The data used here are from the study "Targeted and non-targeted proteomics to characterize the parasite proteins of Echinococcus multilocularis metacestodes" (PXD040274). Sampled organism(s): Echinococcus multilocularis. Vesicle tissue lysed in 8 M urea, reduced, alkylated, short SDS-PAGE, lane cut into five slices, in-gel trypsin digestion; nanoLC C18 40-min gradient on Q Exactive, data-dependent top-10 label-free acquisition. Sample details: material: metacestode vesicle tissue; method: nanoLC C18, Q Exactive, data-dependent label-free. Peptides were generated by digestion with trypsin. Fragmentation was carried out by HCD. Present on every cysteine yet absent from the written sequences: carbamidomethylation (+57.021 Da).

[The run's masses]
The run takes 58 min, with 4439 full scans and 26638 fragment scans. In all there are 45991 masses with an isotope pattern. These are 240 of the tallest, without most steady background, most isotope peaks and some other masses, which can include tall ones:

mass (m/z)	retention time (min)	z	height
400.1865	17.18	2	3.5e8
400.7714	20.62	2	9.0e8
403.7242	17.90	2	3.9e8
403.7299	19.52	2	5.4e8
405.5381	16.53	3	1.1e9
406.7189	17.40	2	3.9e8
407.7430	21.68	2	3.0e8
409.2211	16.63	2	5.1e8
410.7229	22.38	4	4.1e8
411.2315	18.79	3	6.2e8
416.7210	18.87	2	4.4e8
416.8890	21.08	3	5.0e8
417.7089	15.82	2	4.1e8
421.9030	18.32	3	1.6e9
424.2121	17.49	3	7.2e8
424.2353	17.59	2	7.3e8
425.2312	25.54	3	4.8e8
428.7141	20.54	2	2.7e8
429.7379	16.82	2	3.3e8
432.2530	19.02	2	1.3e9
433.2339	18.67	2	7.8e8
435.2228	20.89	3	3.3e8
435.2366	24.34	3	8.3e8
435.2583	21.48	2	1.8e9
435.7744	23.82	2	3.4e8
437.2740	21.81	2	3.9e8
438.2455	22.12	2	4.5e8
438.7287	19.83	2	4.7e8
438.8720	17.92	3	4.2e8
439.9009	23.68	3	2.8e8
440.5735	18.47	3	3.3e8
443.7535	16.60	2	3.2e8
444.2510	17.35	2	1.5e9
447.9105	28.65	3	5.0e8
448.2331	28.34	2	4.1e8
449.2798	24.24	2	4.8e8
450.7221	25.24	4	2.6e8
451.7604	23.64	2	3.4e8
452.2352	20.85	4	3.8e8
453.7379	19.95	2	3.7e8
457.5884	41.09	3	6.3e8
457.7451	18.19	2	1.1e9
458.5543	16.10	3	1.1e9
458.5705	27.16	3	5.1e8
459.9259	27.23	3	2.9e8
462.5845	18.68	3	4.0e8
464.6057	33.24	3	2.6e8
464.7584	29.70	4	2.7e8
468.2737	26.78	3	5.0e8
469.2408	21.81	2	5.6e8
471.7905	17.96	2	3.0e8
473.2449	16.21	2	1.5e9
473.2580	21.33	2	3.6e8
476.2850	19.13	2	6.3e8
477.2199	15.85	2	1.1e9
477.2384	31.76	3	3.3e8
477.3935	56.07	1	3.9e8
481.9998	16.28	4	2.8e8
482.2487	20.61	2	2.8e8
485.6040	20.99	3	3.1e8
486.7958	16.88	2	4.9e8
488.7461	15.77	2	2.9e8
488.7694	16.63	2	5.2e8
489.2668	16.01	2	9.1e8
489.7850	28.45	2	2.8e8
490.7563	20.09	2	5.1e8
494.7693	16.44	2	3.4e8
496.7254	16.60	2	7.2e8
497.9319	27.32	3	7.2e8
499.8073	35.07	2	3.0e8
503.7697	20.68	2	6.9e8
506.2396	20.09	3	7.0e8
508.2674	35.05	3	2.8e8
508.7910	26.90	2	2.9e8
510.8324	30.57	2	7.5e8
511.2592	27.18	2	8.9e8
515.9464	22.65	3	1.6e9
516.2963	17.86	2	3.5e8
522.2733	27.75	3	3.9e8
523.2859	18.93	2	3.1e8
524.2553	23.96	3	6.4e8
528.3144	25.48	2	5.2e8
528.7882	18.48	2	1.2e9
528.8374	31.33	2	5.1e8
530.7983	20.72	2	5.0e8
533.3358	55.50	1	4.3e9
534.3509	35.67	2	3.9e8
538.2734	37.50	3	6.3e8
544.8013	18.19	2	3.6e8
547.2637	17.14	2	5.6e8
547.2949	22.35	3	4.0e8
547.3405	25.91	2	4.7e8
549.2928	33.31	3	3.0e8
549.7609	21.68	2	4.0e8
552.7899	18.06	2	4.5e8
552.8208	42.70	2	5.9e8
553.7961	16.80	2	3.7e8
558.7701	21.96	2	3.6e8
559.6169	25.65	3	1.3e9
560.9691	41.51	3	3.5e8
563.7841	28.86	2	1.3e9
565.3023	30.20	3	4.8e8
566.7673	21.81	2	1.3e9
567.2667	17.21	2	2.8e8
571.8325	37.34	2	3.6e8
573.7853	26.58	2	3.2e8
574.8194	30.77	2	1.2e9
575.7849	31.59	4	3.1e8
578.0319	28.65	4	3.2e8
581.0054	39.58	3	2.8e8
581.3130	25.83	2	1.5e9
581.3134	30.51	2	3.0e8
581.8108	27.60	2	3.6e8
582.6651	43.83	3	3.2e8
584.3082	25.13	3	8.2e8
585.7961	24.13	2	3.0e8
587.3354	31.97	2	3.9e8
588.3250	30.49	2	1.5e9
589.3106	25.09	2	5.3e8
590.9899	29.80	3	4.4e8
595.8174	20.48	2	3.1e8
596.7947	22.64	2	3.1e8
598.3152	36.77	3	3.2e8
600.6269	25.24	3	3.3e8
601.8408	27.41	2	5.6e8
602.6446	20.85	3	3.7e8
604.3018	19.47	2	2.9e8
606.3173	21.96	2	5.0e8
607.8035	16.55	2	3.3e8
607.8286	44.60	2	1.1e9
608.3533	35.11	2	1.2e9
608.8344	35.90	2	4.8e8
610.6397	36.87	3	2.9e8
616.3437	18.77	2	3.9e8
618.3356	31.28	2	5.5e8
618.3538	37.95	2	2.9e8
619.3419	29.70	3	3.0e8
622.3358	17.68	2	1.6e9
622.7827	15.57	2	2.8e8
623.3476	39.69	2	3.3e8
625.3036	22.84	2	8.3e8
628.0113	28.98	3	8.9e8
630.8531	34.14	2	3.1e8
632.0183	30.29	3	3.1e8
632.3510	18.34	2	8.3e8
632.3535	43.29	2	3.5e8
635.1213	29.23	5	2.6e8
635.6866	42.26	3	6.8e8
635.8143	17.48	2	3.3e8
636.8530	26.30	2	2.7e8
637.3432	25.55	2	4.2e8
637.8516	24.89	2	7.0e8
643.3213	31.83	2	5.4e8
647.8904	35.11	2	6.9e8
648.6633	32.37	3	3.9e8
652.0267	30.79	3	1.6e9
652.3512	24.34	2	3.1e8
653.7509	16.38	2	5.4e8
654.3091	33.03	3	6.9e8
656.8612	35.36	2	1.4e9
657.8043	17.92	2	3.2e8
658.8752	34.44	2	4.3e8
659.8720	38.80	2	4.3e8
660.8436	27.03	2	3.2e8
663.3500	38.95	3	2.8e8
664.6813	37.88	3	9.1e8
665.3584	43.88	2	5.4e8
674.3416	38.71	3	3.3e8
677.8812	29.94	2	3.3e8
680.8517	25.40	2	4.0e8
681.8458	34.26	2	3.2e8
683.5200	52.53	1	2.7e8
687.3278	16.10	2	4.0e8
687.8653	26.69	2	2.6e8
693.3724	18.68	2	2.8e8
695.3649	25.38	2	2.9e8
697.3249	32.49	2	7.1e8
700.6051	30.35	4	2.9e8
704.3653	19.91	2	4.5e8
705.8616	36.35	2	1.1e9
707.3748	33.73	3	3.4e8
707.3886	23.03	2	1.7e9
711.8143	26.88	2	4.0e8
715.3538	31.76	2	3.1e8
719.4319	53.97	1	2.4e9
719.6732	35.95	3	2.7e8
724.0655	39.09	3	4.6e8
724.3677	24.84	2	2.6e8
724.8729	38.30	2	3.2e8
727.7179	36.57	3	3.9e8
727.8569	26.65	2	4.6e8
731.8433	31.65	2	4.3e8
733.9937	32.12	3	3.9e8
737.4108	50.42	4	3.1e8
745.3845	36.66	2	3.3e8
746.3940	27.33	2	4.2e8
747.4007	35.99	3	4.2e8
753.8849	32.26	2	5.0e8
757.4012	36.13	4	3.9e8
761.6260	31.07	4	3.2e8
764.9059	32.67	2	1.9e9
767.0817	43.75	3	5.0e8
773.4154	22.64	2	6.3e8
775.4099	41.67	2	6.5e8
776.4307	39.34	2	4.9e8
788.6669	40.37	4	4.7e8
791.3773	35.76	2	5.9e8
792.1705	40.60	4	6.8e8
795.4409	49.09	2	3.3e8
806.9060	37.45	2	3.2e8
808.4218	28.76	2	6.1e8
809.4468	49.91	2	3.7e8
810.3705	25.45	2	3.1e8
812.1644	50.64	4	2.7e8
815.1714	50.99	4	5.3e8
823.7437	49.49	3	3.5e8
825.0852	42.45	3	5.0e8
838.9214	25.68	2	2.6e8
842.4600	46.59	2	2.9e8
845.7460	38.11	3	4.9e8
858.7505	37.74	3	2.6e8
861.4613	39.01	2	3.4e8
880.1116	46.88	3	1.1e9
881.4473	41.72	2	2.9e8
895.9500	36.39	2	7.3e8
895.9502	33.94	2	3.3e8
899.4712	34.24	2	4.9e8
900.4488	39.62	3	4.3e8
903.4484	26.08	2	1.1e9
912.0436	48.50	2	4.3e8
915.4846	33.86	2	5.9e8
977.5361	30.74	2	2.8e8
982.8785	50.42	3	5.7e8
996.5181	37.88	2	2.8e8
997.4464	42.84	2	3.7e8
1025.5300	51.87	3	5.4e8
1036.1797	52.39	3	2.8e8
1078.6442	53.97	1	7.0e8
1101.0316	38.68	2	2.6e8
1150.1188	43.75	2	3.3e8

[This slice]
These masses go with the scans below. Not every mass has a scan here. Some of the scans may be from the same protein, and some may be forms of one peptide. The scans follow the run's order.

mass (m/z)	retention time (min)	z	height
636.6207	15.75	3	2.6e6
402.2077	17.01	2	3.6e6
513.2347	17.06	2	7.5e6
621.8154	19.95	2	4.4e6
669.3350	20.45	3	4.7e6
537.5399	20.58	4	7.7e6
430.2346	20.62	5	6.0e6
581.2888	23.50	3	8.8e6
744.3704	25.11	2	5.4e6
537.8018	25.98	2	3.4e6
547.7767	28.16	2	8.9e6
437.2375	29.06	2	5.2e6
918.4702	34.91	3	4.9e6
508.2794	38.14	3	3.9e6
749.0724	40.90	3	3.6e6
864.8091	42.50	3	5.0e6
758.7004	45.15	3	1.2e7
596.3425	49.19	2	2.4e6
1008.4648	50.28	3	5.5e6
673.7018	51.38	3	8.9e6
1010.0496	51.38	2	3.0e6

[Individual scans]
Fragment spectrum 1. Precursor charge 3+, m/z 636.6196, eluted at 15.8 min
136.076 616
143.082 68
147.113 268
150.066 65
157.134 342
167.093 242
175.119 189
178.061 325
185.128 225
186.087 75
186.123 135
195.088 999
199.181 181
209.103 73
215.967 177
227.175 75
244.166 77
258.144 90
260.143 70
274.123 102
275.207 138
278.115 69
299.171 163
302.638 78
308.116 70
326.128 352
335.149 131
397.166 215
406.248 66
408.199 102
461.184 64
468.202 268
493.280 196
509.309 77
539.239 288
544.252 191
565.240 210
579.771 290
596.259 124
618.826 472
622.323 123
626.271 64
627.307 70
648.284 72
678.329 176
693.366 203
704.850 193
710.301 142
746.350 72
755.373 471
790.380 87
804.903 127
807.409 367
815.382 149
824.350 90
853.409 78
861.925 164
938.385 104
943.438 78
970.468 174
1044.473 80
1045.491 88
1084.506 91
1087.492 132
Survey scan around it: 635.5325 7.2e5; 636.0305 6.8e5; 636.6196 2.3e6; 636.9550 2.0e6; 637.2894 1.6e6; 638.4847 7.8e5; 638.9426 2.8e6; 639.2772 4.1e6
Likeliest peptide: GHMAAAGNNNYNAESMKK
Conf.: very high, 99%
Source protein: Endonuclease (EmuJ_000100500, A0A087VYH6)
Fragment matches:
  147.113 y1+
  275.207 y2+
  406.248 y3+
  493.280 y4+
  622.323 y5+
  693.366 y6+
  807.409 y7+
  970.468 y8+
  1084.506 y9+
  195.088 b2+
  326.128 b3+
  397.166 b4+
  468.202 b5+
  539.239 b6+
  596.259 b7+
  710.301 b8+
  824.350 b9+
  938.385 b10+
  790.380 y7-NH3+
  648.284 y11-NH3++
  308.116 b3-H2O+
  461.184 b10-NH3++
  167.093 a2+
  143.082 AA internal
  186.087 NA internal
  260.143 MK internal
  274.123 MAA internal
  278.115 NY internal
  136.076 imm Y

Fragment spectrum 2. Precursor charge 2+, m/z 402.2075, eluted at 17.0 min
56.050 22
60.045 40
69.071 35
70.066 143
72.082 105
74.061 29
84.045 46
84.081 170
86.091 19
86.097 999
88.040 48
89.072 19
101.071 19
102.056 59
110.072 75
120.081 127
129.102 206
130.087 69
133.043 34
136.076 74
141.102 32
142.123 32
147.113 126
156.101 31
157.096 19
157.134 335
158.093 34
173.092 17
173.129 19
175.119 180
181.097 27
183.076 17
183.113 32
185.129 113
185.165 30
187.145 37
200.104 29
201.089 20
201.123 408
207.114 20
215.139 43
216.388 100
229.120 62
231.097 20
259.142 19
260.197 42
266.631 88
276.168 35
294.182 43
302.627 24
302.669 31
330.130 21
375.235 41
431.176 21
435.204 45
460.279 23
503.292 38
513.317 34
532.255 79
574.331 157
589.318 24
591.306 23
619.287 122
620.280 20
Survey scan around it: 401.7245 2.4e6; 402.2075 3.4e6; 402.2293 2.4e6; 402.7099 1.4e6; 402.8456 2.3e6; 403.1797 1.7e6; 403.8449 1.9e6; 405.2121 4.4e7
Likeliest peptide: AISPMER
Conf.: high, 85%
Also possible: ALSPMER (very low, 10%)
Mass alone cannot separate the I and L versions.
Source protein: 4 Hydroxybutyrate coenzyme A transferase (EmuJ_000110800, A0A087VYX2)
Fragment matches (first sequence):
  175.119 y1+
  435.204 y3+
  532.255 y4+
  266.631 y4++
  619.287 y5+
  185.129 b2+
  158.093 y1-NH3+
  157.134 a2+
  173.129 IS-CO internal
  183.113 IS-H2O internal
  201.123 IS internal
  60.045 imm S
  70.066 imm P
  84.045 imm E-H2O
  86.097 imm L/I
  102.056 imm E

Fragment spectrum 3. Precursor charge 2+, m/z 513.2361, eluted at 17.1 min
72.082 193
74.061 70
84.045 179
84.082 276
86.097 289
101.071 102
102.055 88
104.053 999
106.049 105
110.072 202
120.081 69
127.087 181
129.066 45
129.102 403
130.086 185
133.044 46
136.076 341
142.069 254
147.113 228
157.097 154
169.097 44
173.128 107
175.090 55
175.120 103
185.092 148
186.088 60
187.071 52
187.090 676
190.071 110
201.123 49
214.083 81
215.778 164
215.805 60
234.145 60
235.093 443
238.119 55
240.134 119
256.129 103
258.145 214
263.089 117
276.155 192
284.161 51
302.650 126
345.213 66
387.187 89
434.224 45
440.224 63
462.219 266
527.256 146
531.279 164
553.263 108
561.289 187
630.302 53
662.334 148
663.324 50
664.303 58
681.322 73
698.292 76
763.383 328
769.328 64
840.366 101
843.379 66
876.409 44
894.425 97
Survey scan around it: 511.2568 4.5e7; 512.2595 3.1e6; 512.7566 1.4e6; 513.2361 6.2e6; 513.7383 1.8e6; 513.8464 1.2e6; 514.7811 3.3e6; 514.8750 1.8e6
Likeliest peptide: MMTTVGEEK
Conf.: very high, 99%
Source protein: Persulfide dioxygenase ETHE1, mitochondrial (EmuJ_001090400, A0A068YF28)
Fragment matches:
  147.113 y1+
  276.155 y2+
  462.219 y4+
  561.289 y5+
  662.334 y6+
  763.383 y7+
  894.425 y8+
  263.089 b2+
  129.102 y1-H2O+
  130.086 y1-NH3+
  258.145 y2-H2O+
  387.187 y3-H2O+
  876.409 y8-H2O+
  235.093 a2+
  72.082 imm V
  74.061 imm T
  84.045 imm E-H2O
  84.082 imm K-NH3
  102.055 imm E
  104.053 imm M

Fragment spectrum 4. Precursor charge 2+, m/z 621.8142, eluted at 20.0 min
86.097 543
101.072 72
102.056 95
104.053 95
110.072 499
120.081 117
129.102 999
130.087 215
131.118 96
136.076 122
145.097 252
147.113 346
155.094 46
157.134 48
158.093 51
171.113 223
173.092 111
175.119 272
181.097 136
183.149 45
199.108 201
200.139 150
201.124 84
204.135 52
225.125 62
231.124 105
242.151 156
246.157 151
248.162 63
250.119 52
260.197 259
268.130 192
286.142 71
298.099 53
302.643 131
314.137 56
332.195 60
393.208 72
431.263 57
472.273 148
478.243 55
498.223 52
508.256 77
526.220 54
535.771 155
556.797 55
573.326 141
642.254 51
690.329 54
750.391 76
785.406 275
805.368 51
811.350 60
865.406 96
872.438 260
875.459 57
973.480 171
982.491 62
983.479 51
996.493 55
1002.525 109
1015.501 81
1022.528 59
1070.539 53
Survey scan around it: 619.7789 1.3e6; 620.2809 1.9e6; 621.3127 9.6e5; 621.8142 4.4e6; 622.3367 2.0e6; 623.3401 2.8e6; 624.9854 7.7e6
Likeliest peptide: TAPTSPDTPDLK
Conf.: very high, 99%
Source protein: Endonuclease (EmuJ_000100500, A0A087VYH6)
Fragment matches:
  147.113 y1+
  260.197 y2+
  472.273 y4+
  573.326 y5+
  785.406 y7+
  393.208 y7++
  872.438 y8+
  973.480 y9+
  1070.539 y10+
  535.771 y10++
  173.092 b2+
  129.102 y1-H2O+
  130.087 y1-NH3+
  478.243 y9-H2O++
  145.097 a2+
  242.151 a3+
  268.130 PTS-H2O internal
  286.142 PTS internal
  314.137 PDT internal
  498.223 PTSPD internal
  86.097 imm L/I

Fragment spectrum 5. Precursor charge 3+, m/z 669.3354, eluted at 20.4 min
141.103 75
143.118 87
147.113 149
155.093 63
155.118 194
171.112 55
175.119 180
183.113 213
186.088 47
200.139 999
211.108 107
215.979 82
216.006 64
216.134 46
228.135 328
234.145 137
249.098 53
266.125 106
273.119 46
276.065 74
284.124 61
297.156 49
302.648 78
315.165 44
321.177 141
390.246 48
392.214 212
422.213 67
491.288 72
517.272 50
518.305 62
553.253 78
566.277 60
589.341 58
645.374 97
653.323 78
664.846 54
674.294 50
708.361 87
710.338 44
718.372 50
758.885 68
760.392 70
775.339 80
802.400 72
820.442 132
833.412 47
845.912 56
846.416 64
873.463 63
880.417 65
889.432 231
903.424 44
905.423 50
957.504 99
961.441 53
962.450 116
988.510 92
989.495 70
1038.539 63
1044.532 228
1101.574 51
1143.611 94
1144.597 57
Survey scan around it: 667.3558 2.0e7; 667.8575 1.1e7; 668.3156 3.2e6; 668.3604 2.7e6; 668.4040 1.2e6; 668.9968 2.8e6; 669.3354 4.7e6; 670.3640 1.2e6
Likeliest peptide: NLSSSTSGQVSHSELVASSK at M+1
Conf.: very high, 99%
Source protein: RING-type E3 ubiquitin transferase (EmuJ_000728800, A0A068YBZ9)
Fragment matches:
  147.113 y1+
  234.145 y2+
  321.177 y3+
  392.214 y4+
  820.442 y8+
  957.504 y9+
  1044.532 y10+
  1143.611 y11+
  664.846 y13++
  708.361 y14++
  758.885 y15++
  802.400 y16++
  845.912 y17++
  889.432 y18++
  228.135 b2+
  315.165 b3+
  216.134 y2-H2O+
  211.108 b2-NH3+
  297.156 b3-H2O+
  200.139 a2+
  143.118 VA-CO internal
  171.112 VA internal
  186.088 GQ internal
  273.119 SGQ internal
  846.416 y17++ iso1

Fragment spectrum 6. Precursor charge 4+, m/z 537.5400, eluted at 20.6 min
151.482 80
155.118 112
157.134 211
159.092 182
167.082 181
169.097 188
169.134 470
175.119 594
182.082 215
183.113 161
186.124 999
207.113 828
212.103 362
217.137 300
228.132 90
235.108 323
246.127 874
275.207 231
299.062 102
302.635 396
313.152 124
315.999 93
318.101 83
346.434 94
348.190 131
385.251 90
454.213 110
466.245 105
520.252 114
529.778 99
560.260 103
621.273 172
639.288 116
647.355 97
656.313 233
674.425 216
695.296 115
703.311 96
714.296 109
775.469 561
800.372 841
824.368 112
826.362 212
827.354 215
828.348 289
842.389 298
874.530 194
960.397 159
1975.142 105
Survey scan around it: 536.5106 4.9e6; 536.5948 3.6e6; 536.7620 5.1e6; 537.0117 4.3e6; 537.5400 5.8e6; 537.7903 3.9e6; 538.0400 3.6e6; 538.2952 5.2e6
Likeliest peptide: YAINTHLHADHVTGTGALKK
Conf.: high, 90%
Source protein: Persulfide dioxygenase ETHE1, mitochondrial (EmuJ_001090400, A0A068YF28)
Fragment matches:
  275.207 y2+
  674.425 y7+
  775.469 y8+
  874.530 y9+
  235.108 b2+
  348.190 b3+
  560.260 b10-NH3++
  207.113 a2+

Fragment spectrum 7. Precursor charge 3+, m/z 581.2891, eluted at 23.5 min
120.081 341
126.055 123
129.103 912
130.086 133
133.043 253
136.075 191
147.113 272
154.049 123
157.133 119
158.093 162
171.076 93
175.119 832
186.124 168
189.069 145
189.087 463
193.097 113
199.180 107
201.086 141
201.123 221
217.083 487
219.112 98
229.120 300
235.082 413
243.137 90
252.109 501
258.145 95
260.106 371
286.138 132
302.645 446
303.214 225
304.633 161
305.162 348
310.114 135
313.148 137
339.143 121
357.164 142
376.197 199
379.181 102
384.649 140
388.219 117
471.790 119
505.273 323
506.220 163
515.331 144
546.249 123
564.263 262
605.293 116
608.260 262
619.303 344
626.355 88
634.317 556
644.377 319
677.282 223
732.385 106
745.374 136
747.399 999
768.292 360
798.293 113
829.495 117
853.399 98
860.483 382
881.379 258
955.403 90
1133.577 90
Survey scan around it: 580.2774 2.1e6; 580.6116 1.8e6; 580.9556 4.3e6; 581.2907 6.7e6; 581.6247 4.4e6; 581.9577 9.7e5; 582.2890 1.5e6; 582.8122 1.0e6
Likeliest peptide: NHPMQCLILESDRK at M+1
Conf.: very high, 99%
Source protein: RING-type E3 ubiquitin transferase (EmuJ_000728800, A0A068YBZ9)
Fragment matches:
  147.113 y1+
  303.214 y2+
  505.273 y4+
  634.317 y5+
  747.399 y6+
  860.483 y7+
  745.374 y12++
  252.109 b2+
  608.260 b5+
  304.633 b5++
  768.292 b6+
  384.649 b6++
  881.379 b7+
  129.103 y1-H2O+
  130.086 y1-NH3+
  235.082 b2-NH3+
  133.043 imm C(cam)

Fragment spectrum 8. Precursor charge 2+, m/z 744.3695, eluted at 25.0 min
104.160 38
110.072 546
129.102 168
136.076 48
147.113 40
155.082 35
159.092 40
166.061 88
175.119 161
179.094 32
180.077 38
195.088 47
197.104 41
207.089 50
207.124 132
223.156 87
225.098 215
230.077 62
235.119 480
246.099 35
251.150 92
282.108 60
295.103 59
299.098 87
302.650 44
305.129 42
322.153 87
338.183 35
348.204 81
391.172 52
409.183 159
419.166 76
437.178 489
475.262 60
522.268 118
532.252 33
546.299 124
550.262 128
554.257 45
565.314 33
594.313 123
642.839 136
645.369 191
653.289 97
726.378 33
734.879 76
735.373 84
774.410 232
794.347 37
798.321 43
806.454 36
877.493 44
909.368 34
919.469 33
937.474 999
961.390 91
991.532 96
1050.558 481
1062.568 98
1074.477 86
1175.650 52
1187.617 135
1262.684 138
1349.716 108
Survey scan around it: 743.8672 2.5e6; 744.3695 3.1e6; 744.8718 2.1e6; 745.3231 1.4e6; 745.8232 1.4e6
Likeliest peptide: DSPHIYEVASNVR at M+1
Conf.: very high, 99%
Source protein: Proteasome prosome macropain subunit beta (EmuJ_000252500, A0A087W2C5)
Fragment matches:
  175.119 y1+
  475.262 y4+
  546.299 y5+
  645.369 y6+
  774.410 y7+
  937.474 y8+
  1050.558 y9+
  1187.617 y10+
  594.313 y10++
  642.839 y11++
  437.178 b4+
  550.262 b5+
  919.469 y8-H2O+
  282.108 b3-H2O+
  419.166 b4-H2O+
  532.252 b5-H2O+
  409.183 a4+
  522.268 a5+
  207.124 PH-CO internal
  223.156 HI-CO internal
  235.119 PH internal
  251.150 HI internal
  322.153 SPH internal
  348.204 PHI internal
  110.072 imm H
  136.076 imm Y

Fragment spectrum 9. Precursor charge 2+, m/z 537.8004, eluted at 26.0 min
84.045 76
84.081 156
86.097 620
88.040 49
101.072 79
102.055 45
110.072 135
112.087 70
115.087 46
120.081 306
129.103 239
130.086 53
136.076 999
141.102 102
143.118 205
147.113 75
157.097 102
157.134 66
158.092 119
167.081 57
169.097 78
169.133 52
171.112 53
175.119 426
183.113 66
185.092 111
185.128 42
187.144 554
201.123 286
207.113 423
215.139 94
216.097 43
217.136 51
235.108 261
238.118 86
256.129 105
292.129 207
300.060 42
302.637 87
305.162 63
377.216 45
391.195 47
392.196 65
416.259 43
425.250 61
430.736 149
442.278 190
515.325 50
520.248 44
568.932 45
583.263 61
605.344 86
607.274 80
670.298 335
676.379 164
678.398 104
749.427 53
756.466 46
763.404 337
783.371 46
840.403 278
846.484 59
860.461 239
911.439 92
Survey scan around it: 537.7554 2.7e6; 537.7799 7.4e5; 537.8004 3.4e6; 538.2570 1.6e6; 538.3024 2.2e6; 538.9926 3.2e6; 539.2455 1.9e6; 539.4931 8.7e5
Likeliest peptide: TLPSAYPGIR
Conf.: very high, 99%
Source protein: Xaa Pro aminopeptidase 3 (EmuJ_001034400, A0A068YCX8)
Fragment matches:
  175.119 y1+
  442.278 y4+
  605.344 y5+
  676.379 y6+
  763.404 y7+
  860.461 y8+
  430.736 y8++
  215.139 b2+
  158.092 y1-NH3+
  425.250 y4-NH3+
  187.144 a2+
  143.118 GI-CO internal
  157.097 PS-CO internal
  167.081 PS-H2O internal
  171.112 GI internal
  185.092 PS internal
  238.118 PSA-H2O internal
  256.129 PSA internal
  86.097 imm L/I
  112.087 imm R-NH3
  136.076 imm Y
Probable second peptide in the scan: YAGISTCFR, 2+, precursor 537.76. Ions: b2+ 235.108, b3+ 292.129, y4+ 583.263, y5+ 670.298, y7+ 840.403, y8+ 911.439

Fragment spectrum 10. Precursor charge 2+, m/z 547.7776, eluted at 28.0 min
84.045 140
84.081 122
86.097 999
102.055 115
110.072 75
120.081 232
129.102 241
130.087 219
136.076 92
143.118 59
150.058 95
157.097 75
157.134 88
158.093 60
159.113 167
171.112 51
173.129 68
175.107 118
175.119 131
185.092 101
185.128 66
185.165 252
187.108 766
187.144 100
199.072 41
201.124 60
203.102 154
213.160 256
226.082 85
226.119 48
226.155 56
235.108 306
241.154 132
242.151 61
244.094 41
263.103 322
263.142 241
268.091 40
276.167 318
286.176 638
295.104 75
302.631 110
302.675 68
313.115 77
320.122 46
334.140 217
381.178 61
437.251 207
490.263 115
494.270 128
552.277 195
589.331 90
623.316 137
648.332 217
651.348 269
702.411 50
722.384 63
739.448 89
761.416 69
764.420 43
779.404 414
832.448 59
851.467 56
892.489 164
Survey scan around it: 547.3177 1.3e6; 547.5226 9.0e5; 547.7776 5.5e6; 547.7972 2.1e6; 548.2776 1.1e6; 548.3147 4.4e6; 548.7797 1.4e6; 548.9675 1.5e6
Likeliest peptide: DFALVASDTR
Conf.: high, 90%
Source protein: Proteasome prosome macropain subunit beta (EmuJ_000252500, A0A087W2C5)
Fragment matches:
  175.119 y1+
  276.167 y2+
  648.332 y6+
  761.416 y7+
  832.448 y8+
  490.263 y9++
  263.103 b2+
  334.140 b3+
  158.093 y1-NH3+
  235.108 a2+
  86.097 imm L/I
  120.081 imm F
Probable second peptide in the scan: ENSLVDYVR, 2+, precursor 547.78. Ions: b2+ 244.094, y3+ 437.251, y4+ 552.277, y5+ 651.348, y7+ 851.467

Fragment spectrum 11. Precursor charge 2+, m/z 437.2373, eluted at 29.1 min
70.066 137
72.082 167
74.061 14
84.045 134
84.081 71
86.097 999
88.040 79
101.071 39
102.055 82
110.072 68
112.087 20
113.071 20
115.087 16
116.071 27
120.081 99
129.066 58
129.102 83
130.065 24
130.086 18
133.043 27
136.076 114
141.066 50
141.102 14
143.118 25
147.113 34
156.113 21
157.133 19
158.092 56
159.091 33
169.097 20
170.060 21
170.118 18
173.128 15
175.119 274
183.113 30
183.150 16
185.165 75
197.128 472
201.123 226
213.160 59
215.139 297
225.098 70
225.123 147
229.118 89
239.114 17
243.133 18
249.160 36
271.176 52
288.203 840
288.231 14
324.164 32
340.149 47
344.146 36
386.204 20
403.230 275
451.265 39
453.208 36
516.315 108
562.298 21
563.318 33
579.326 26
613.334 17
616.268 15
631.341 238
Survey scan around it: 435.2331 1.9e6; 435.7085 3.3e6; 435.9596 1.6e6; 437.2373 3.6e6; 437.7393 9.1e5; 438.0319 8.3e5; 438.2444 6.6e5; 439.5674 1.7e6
Likeliest peptide: ELDLDLR
Conf.: very high, 99%
Source protein: Persulfide dioxygenase ETHE1, mitochondrial (EmuJ_001090400, A0A068YF28)
Fragment matches:
  175.119 y1+
  288.203 y2+
  403.230 y3+
  516.315 y4+
  631.341 y5+
  243.133 b2+
  158.092 y1-NH3+
  271.176 y2-NH3+
  386.204 y3-NH3+
  613.334 y5-H2O+
  225.123 b2-H2O+
  340.149 b3-H2O+
  102.055 a1+
  215.139 a2+
  201.123 LD-CO internal
  229.118 LD internal
  344.146 DLD internal
  84.045 imm E-H2O
  86.097 imm L/I
  88.040 imm D
  112.087 imm R-NH3

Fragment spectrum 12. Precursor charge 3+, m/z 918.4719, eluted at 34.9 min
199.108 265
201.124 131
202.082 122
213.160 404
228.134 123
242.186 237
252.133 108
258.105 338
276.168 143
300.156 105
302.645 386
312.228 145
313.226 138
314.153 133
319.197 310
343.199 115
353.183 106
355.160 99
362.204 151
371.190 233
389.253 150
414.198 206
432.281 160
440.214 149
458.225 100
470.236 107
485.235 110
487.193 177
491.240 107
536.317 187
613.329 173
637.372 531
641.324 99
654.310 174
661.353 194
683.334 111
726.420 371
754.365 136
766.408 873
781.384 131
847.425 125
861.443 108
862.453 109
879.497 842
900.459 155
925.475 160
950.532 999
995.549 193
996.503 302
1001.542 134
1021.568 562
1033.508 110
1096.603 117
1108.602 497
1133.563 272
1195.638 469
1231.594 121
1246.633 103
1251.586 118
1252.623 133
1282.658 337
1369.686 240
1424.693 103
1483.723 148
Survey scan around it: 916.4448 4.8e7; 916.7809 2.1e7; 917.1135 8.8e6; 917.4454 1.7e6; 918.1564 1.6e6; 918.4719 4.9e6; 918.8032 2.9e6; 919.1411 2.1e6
Likeliest peptide: LKAPTSGAPTATSSNSSSSAAIETFLTR
Conf.: very high, 99%
Source protein: RING-type E3 ubiquitin transferase (EmuJ_000728800, A0A068YBZ9)
Fragment matches:
  276.168 y2+
  389.253 y3+
  536.317 y4+
  637.372 y5+
  766.408 y6+
  879.497 y7+
  950.532 y8+
  1021.568 y9+
  1108.602 y10+
  1195.638 y11+
  1282.658 y12+
  1369.686 y13+
  1483.723 y14+
  242.186 b2+
  313.226 b3+
  726.420 b8+
  995.549 b11+
  1096.603 b12+
  862.453 y7-NH3+
  199.108 PT internal
  202.082 SN internal
  343.199 SAAI internal
  371.190 PTAT internal
  414.198 PTSGA internal
  458.225 PTATS internal

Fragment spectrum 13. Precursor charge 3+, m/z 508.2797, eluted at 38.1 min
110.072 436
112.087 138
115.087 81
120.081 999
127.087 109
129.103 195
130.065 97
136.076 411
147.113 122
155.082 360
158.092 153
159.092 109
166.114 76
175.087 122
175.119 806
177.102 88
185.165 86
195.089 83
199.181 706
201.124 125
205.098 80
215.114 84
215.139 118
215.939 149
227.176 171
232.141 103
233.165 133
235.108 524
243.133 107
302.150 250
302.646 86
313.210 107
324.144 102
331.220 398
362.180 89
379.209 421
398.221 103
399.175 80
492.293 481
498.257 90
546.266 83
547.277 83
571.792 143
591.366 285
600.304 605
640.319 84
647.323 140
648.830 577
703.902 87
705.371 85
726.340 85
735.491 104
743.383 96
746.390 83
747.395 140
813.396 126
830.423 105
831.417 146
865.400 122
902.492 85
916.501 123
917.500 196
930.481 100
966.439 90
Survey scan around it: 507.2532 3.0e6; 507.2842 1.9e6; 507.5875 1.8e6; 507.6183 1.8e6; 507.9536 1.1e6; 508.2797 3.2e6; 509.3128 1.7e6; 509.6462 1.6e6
Likeliest peptide: ILPGFLCLYDRR
Conf.: very high, 99%
Source protein: Endonuclease (EmuJ_000100500, A0A087VYH6)
Fragment matches:
  175.119 y1+
  331.220 y2+
  166.114 y2++
  498.257 y7++
  571.792 y8++
  600.304 y9++
  648.830 y10++
  705.371 y11++
  227.176 b2+
  158.092 y1-NH3+
  313.210 y2-H2O+
  215.114 y3-NH3++
  865.400 y6-NH3+
  640.319 y10-NH3++
  199.181 a2+
  127.087 PG-CO internal
  155.082 PG internal
  177.102 GF-CO internal
  205.098 GF internal
  302.150 PGF internal
  112.087 imm R-NH3
  120.081 imm F
  136.076 imm Y

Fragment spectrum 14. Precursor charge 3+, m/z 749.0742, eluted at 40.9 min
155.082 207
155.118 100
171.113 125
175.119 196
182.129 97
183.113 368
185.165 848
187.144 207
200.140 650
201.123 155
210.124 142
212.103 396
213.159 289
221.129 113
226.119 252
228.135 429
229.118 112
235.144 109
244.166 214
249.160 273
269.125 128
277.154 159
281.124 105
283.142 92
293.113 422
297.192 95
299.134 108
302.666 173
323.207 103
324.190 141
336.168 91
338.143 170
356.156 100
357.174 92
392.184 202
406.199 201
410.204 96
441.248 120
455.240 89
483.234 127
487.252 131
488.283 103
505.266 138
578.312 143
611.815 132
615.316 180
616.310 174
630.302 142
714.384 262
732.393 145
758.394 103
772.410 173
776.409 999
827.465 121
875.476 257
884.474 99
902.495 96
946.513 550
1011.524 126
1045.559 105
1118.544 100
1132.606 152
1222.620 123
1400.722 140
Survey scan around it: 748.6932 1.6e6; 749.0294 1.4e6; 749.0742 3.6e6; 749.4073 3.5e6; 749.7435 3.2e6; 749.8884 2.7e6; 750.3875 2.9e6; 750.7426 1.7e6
Likeliest peptide: QVIYEVIGPNSVAVPTHFFK
Conf.: very high, 99%
Source protein: Endonuclease (EmuJ_000100500, A0A087VYH6)
Fragment matches:
  441.248 y3+
  221.129 y3++
  578.312 y4+
  776.409 y6+
  875.476 y7+
  946.513 y8+
  1132.606 y10+
  1400.722 y13+
  228.135 b2+
  732.393 b6+
  902.495 b8+
  277.154 y2-NH3+
  758.394 y6-H2O+
  210.124 b2-H2O+
  323.207 b3-H2O+
  324.190 b3-NH3+
  487.252 b4-NH3+
  615.316 b5-H2O+
  714.384 b6-H2O+
  827.465 b7-H2O+
  884.474 b8-H2O+
  200.140 a2+
  155.082 GP internal
  171.113 IG internal
  185.165 VI-CO internal
  201.123 EV-CO internal
  212.103 PN internal
  213.159 VI internal
  229.118 EV internal
  269.125 GPN internal
  281.124 PNS-H2O internal
  293.113 YE internal
  299.134 PNS internal
  336.168 PTH internal
  356.156 GPNS internal
  406.199 IYE internal
  483.234 PTHF internal
  505.266 VIYE internal
  630.302 PTHFF internal

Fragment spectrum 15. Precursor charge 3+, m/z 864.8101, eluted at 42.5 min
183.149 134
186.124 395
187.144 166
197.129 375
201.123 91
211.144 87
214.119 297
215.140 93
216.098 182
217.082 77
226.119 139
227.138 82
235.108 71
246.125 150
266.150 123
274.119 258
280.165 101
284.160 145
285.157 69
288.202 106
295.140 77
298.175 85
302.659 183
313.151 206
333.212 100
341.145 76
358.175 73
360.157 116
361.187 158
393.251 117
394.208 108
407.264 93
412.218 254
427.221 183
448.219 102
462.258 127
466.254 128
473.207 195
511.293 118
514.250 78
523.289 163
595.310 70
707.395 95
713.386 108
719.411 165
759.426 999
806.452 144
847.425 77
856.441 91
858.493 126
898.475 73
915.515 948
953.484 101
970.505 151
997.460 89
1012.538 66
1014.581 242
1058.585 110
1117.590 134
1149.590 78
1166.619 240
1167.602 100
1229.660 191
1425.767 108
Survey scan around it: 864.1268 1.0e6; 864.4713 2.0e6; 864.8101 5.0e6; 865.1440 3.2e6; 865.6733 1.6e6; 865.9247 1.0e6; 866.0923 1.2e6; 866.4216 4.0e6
Likeliest peptide: NVFSPQSPLPVPVSQVGVPTVESVK at M+1
Conf.: very high, 99%
Source protein: Endonuclease (EmuJ_000100500, A0A087VYH6)
Fragment matches:
  333.212 y3+
  462.258 y4+
  759.426 y7+
  858.493 y8+
  915.515 y9+
  1014.581 y10+
  1229.660 y12+
  214.119 b2+
  361.187 b3+
  448.219 b4+
  970.505 b9+
  1166.619 b11+
  1149.590 b11-NH3+
  186.124 a2+
  183.149 PL-CO internal
  197.129 PV internal
  201.123 TV internal
  211.144 PL internal
  216.098 QS internal
  217.082 ES internal
  226.119 PQ internal
  235.108 FS internal
  266.150 PVS-H2O internal
  280.165 SPL-H2O internal
  284.160 PVS internal
  285.157 QVG internal
  295.140 SPQ-H2O internal
  298.175 SPL internal
  313.151 SPQ internal
  393.251 PVPV internal
  407.264 PLPV internal
  412.218 PVSQ internal
  427.221 PTVE internal
  514.250 PTVES internal
  523.289 PQSPL internal

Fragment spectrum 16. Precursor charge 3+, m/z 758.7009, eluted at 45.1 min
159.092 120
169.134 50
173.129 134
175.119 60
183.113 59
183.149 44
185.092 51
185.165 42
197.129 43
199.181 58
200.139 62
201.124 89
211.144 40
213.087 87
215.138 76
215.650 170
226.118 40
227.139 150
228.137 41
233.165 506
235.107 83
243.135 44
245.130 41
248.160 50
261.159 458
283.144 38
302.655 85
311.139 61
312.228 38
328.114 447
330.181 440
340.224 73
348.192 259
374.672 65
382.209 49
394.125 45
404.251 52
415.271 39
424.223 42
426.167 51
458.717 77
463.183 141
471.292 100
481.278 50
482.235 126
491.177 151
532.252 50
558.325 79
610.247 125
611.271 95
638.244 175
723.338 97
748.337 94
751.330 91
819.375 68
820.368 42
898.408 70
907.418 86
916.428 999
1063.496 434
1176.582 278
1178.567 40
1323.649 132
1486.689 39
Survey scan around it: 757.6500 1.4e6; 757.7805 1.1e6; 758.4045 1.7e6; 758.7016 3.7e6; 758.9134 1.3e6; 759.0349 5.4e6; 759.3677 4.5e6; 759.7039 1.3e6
Likeliest peptide: IFSLPDDYFLFPAHEYSGR
Conf.: very high, 99%
Source protein: Persulfide dioxygenase ETHE1, mitochondrial (EmuJ_001090400, A0A068YF28)
Fragment matches:
  175.119 y1+
  482.235 y4+
  748.337 y6+
  374.672 y6++
  819.375 y7+
  916.428 y8+
  458.717 y8++
  1063.496 y9+
  532.252 y9++
  1176.582 y10+
  1323.649 y11+
  907.418 y15++
  261.159 b2+
  348.192 b3+
  558.325 b5+
  898.408 y8-H2O+
  330.181 b3-H2O+
  233.165 a2+
  173.129 SL-CO internal
  183.113 SL-H2O internal
  183.149 LP-CO internal
  185.092 PD-CO internal
  201.124 SL internal
  211.144 LP internal
  213.087 PD internal
  235.107 FS internal
  245.130 FP internal
  283.144 YF-CO internal
  311.139 YF internal
  328.114 PDD internal
  394.125 DDY internal
  424.223 YFL internal
  426.167 DYF internal
  491.177 PDDY internal
  638.244 PDDYF internal
  751.330 PDDYFL internal

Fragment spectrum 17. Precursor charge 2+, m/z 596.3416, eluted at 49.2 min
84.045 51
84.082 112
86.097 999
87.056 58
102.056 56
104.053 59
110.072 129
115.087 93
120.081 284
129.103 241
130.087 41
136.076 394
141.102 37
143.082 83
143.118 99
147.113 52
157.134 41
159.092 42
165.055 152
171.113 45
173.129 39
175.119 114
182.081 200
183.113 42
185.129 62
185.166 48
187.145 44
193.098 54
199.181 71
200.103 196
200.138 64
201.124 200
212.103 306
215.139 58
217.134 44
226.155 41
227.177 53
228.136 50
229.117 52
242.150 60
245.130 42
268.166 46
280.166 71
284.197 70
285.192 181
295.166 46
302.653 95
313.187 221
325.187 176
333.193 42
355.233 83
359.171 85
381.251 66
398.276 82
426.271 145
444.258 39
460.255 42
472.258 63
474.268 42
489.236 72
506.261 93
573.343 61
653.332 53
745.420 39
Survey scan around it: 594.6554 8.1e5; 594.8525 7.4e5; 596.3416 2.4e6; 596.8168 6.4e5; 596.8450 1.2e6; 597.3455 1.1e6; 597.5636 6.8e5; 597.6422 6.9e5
Likeliest peptide: AAGLIIFPNLY
Conf.: very high, 99%
Source protein: Endonuclease (EmuJ_000100500, A0A087VYH6)
Fragment matches:
  182.081 y1+
  295.166 y2+
  506.261 y4+
  653.332 y5+
  143.082 b2+
  200.103 b3+
  313.187 b4+
  426.271 b5+
  489.236 y4-NH3+
  115.087 a2+
  285.192 a4+
  398.276 a5+
  143.118 GL-CO internal
  171.113 GL internal
  199.181 LI-CO internal
  200.138 NL-CO internal
  212.103 PN internal
  217.134 FP-CO internal
  227.177 LI internal
  228.136 NL internal
  242.150 AGL internal
  245.130 FP internal
  284.197 GLI internal
  325.187 PNL internal
  355.233 AGLI internal
  359.171 FPN internal
  472.258 IFPN internal
  86.097 imm L/I
  87.056 imm N
  120.081 imm F
  136.076 imm Y

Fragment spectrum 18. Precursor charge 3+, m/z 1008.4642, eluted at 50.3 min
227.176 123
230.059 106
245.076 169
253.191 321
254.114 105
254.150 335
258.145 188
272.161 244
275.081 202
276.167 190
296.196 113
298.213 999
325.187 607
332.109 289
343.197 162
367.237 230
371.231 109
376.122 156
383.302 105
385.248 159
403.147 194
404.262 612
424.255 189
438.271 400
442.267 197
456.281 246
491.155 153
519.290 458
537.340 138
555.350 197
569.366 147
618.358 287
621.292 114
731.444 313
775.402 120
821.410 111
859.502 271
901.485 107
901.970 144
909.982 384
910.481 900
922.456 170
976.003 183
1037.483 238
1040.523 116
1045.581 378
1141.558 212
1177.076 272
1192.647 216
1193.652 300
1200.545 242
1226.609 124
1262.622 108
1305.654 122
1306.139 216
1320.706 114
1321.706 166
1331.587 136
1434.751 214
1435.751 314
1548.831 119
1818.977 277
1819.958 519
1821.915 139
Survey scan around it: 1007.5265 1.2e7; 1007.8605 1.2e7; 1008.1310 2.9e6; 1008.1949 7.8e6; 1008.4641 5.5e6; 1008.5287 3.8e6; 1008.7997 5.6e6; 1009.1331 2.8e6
Likeliest peptide: no confident match
Seems to contain ions of: LALLSAVASDEMPSSLNQFWQLVDKTR, 3+, precursor 1007.19. Ions: y2+ 276.167, b3+ 298.213, y3+ 404.262, y4+ 519.290, b6+ 569.366, y5+ 618.358, y6+ 731.444, y7+ 859.502, y8+ 1045.581, y9+ 1192.647, y10+ 1320.706, y11+ 1434.751

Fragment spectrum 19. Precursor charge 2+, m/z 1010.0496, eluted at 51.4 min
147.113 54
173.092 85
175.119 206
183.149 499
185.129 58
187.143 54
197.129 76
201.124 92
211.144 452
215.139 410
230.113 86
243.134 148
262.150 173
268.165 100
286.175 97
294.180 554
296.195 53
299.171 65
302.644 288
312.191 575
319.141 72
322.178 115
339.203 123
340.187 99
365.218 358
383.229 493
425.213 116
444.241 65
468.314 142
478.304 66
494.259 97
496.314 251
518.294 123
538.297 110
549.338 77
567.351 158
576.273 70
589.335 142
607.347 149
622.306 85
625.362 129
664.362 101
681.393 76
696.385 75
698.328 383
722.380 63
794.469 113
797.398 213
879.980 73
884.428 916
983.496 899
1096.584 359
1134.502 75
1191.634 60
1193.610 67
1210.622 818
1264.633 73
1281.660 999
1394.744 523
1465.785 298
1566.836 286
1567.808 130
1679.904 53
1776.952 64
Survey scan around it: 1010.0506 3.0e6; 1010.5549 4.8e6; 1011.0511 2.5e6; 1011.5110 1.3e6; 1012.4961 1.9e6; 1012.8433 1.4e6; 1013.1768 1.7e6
Likeliest peptide: EIPLTALANLVSVCLYSR
Conf.: very high, 99%
Source protein: Proteasome prosome macropain subunit beta (EmuJ_000252500, A0A087W2C5)
Fragment matches:
  175.119 y1+
  262.150 y2+
  425.213 y3+
  538.297 y4+
  698.328 y5+
  797.398 y6+
  884.428 y7+
  983.496 y8+
  1096.584 y9+
  1210.622 y10+
  1281.660 y11+
  1394.744 y12+
  1465.785 y13+
  1566.836 y14+
  1679.904 y15+
  1776.952 y16+
  243.134 b2+
  340.187 b3+
  625.362 b6+
  1193.610 y10-NH3+
  1264.633 y11-NH3+
  879.980 y16-H2O++
  322.178 b3-H2O+
  607.347 b6-H2O+
  215.139 a2+
  312.191 a3+
  173.092 TA internal
  183.149 IP-CO internal
  185.129 AL internal
  211.144 IP internal
  268.165 LTA-H2O internal
  286.175 LTA internal
  299.171 LAN internal
  383.229 PLTA internal
  496.314 PLTAL internal
  567.351 PLTALA internal

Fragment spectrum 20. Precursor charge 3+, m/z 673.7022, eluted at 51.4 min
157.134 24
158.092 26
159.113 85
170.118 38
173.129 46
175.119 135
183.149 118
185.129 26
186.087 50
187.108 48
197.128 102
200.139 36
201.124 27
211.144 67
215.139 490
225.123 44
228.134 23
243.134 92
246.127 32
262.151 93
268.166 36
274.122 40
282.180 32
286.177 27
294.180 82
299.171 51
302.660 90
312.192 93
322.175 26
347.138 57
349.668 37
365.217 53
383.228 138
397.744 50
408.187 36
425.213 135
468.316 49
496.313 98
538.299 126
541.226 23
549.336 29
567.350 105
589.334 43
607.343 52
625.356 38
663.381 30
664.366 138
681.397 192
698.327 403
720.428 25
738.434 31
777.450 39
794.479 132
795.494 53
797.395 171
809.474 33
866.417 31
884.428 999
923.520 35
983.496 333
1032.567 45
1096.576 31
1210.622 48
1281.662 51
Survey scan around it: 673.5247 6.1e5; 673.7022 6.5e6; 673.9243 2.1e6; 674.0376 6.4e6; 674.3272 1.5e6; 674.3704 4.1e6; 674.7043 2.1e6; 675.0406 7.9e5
Same neutral mass as scan 19, in a different charge state and at about the same time. The peaks in common include scan 19's y4+, y5+, y6+, y7+, y8+, y9+, y10+ and y11+.
Likeliest peptide: EIPLTALANLVSVCLYSR
Conf.: very high, 99%
Source protein: Proteasome prosome macropain subunit beta (EmuJ_000252500, A0A087W2C5)
Fragment matches:
  175.119 y1+
  262.151 y2+
  425.213 y3+
  538.299 y4+
  698.327 y5+
  349.668 y5++
  797.395 y6+
  884.428 y7+
  983.496 y8+
  1096.576 y9+
  1210.622 y10+
  1281.662 y11+
  243.134 b2+
  625.356 b6+
  738.434 b7+
  809.474 b8+
  923.520 b9+
  158.092 y1-NH3+
  408.187 y3-NH3+
  866.417 y7-H2O+
  225.123 b2-H2O+
  322.175 b3-H2O+
  607.343 b6-H2O+
  720.428 b7-H2O+
  215.139 a2+
  312.192 a3+
  157.134 AL-CO internal
  159.113 VS-CO internal
  183.149 IP-CO internal
  185.129 AL internal
  186.087 AN internal
  187.108 VS internal
  200.139 NL-CO internal
  211.144 IP internal
  228.134 NL internal
  246.127 CL-CO internal
  268.166 LTA-H2O internal
  274.122 CL internal
  286.177 LTA internal
  299.171 LAN internal
  347.138 SVC internal
  383.228 PLTA internal
  496.313 PLTAL internal
  567.350 PLTALA internal

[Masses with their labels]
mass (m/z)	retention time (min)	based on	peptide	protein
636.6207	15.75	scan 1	GHMAAAGNNNYNAESMKK	Endonuclease (A0A087VYH6)
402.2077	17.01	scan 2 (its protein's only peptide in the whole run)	AISPMER	4 Hydroxybutyrate coenzyme A transferase (A0A087VYX2) (rests on one peptide)
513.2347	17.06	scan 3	MMTTVGEEK	Persulfide dioxygenase ETHE1, mitochondrial (A0A068YF28)
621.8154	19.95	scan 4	TAPTSPDTPDLK	Endonuclease (A0A087VYH6)
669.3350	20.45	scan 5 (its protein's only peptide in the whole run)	NLSSSTSGQVSHSELVASSK at M+1	RING-type E3 ubiquitin transferase (A0A068YBZ9) (rests on one peptide)
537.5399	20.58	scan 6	YAINTHLHADHVTGTGALKK	Persulfide dioxygenase ETHE1, mitochondrial (A0A068YF28)
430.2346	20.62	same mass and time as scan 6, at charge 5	YAINTHLHADHVTGTGALKK	Persulfide dioxygenase ETHE1, mitochondrial (A0A068YF28)
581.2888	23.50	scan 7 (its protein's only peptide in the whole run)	NHPMQCLILESDRK at M+1	RING-type E3 ubiquitin transferase (A0A068YBZ9) (rests on one peptide)
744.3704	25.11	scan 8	DSPHIYEVASNVR at M+1	Proteasome prosome macropain subunit beta (A0A087W2C5)
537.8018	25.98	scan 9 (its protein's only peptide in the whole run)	TLPSAYPGIR	Xaa Pro aminopeptidase 3 (A0A068YCX8) (rests on one peptide)
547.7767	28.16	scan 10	DFALVASDTR	Proteasome prosome macropain subunit beta (A0A087W2C5)
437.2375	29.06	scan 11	ELDLDLR	Persulfide dioxygenase ETHE1, mitochondrial (A0A068YF28)
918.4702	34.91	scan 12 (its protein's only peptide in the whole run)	LKAPTSGAPTATSSNSSSSAAIETFLTR	RING-type E3 ubiquitin transferase (A0A068YBZ9) (rests on one peptide)
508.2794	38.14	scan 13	ILPGFLCLYDRR	Endonuclease (A0A087VYH6)
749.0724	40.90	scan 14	QVIYEVIGPNSVAVPTHFFK	Endonuclease (A0A087VYH6)
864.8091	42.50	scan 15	NVFSPQSPLPVPVSQVGVPTVESVK at M+1	Endonuclease (A0A087VYH6)
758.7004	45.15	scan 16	IFSLPDDYFLFPAHEYSGR	Persulfide dioxygenase ETHE1, mitochondrial (A0A068YF28)
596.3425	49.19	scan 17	AAGLIIFPNLY	Endonuclease (A0A087VYH6)
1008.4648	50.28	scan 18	unknown	-
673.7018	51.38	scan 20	EIPLTALANLVSVCLYSR	Proteasome prosome macropain subunit beta (A0A087W2C5)
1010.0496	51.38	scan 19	EIPLTALANLVSVCLYSR	Proteasome prosome macropain subunit beta (A0A087W2C5)

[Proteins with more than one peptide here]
- Scans 1, 4, 13, 14, 15 and 17: 6 peptides of Endonuclease (EmuJ_000100500, A0A087VYH6). These scans cover residues 45-56, 61-97, 153-170, 228-247 and 290-300 of its 300 residues.
- Scans 3, 6, 11 and 16: 4 peptides of Persulfide dioxygenase ETHE1, mitochondrial (EmuJ_001090400, A0A068YF28). These scans cover residues 84-110 and 200-227 of its 270 residues.
- Scans 5, 7 and 12: 3 peptides of RING-type E3 ubiquitin transferase (EmuJ_000728800, A0A068YBZ9). These scans cover residues 49-62, 145-172 and 228-247 of its 452 residues.
- Scans 8, 10, 19 and 20: 3 peptides of Proteasome prosome macropain subunit beta (EmuJ_000252500, A0A087W2C5). These scans cover residues 20-29, 42-54 and 85-102 of its 215 residues.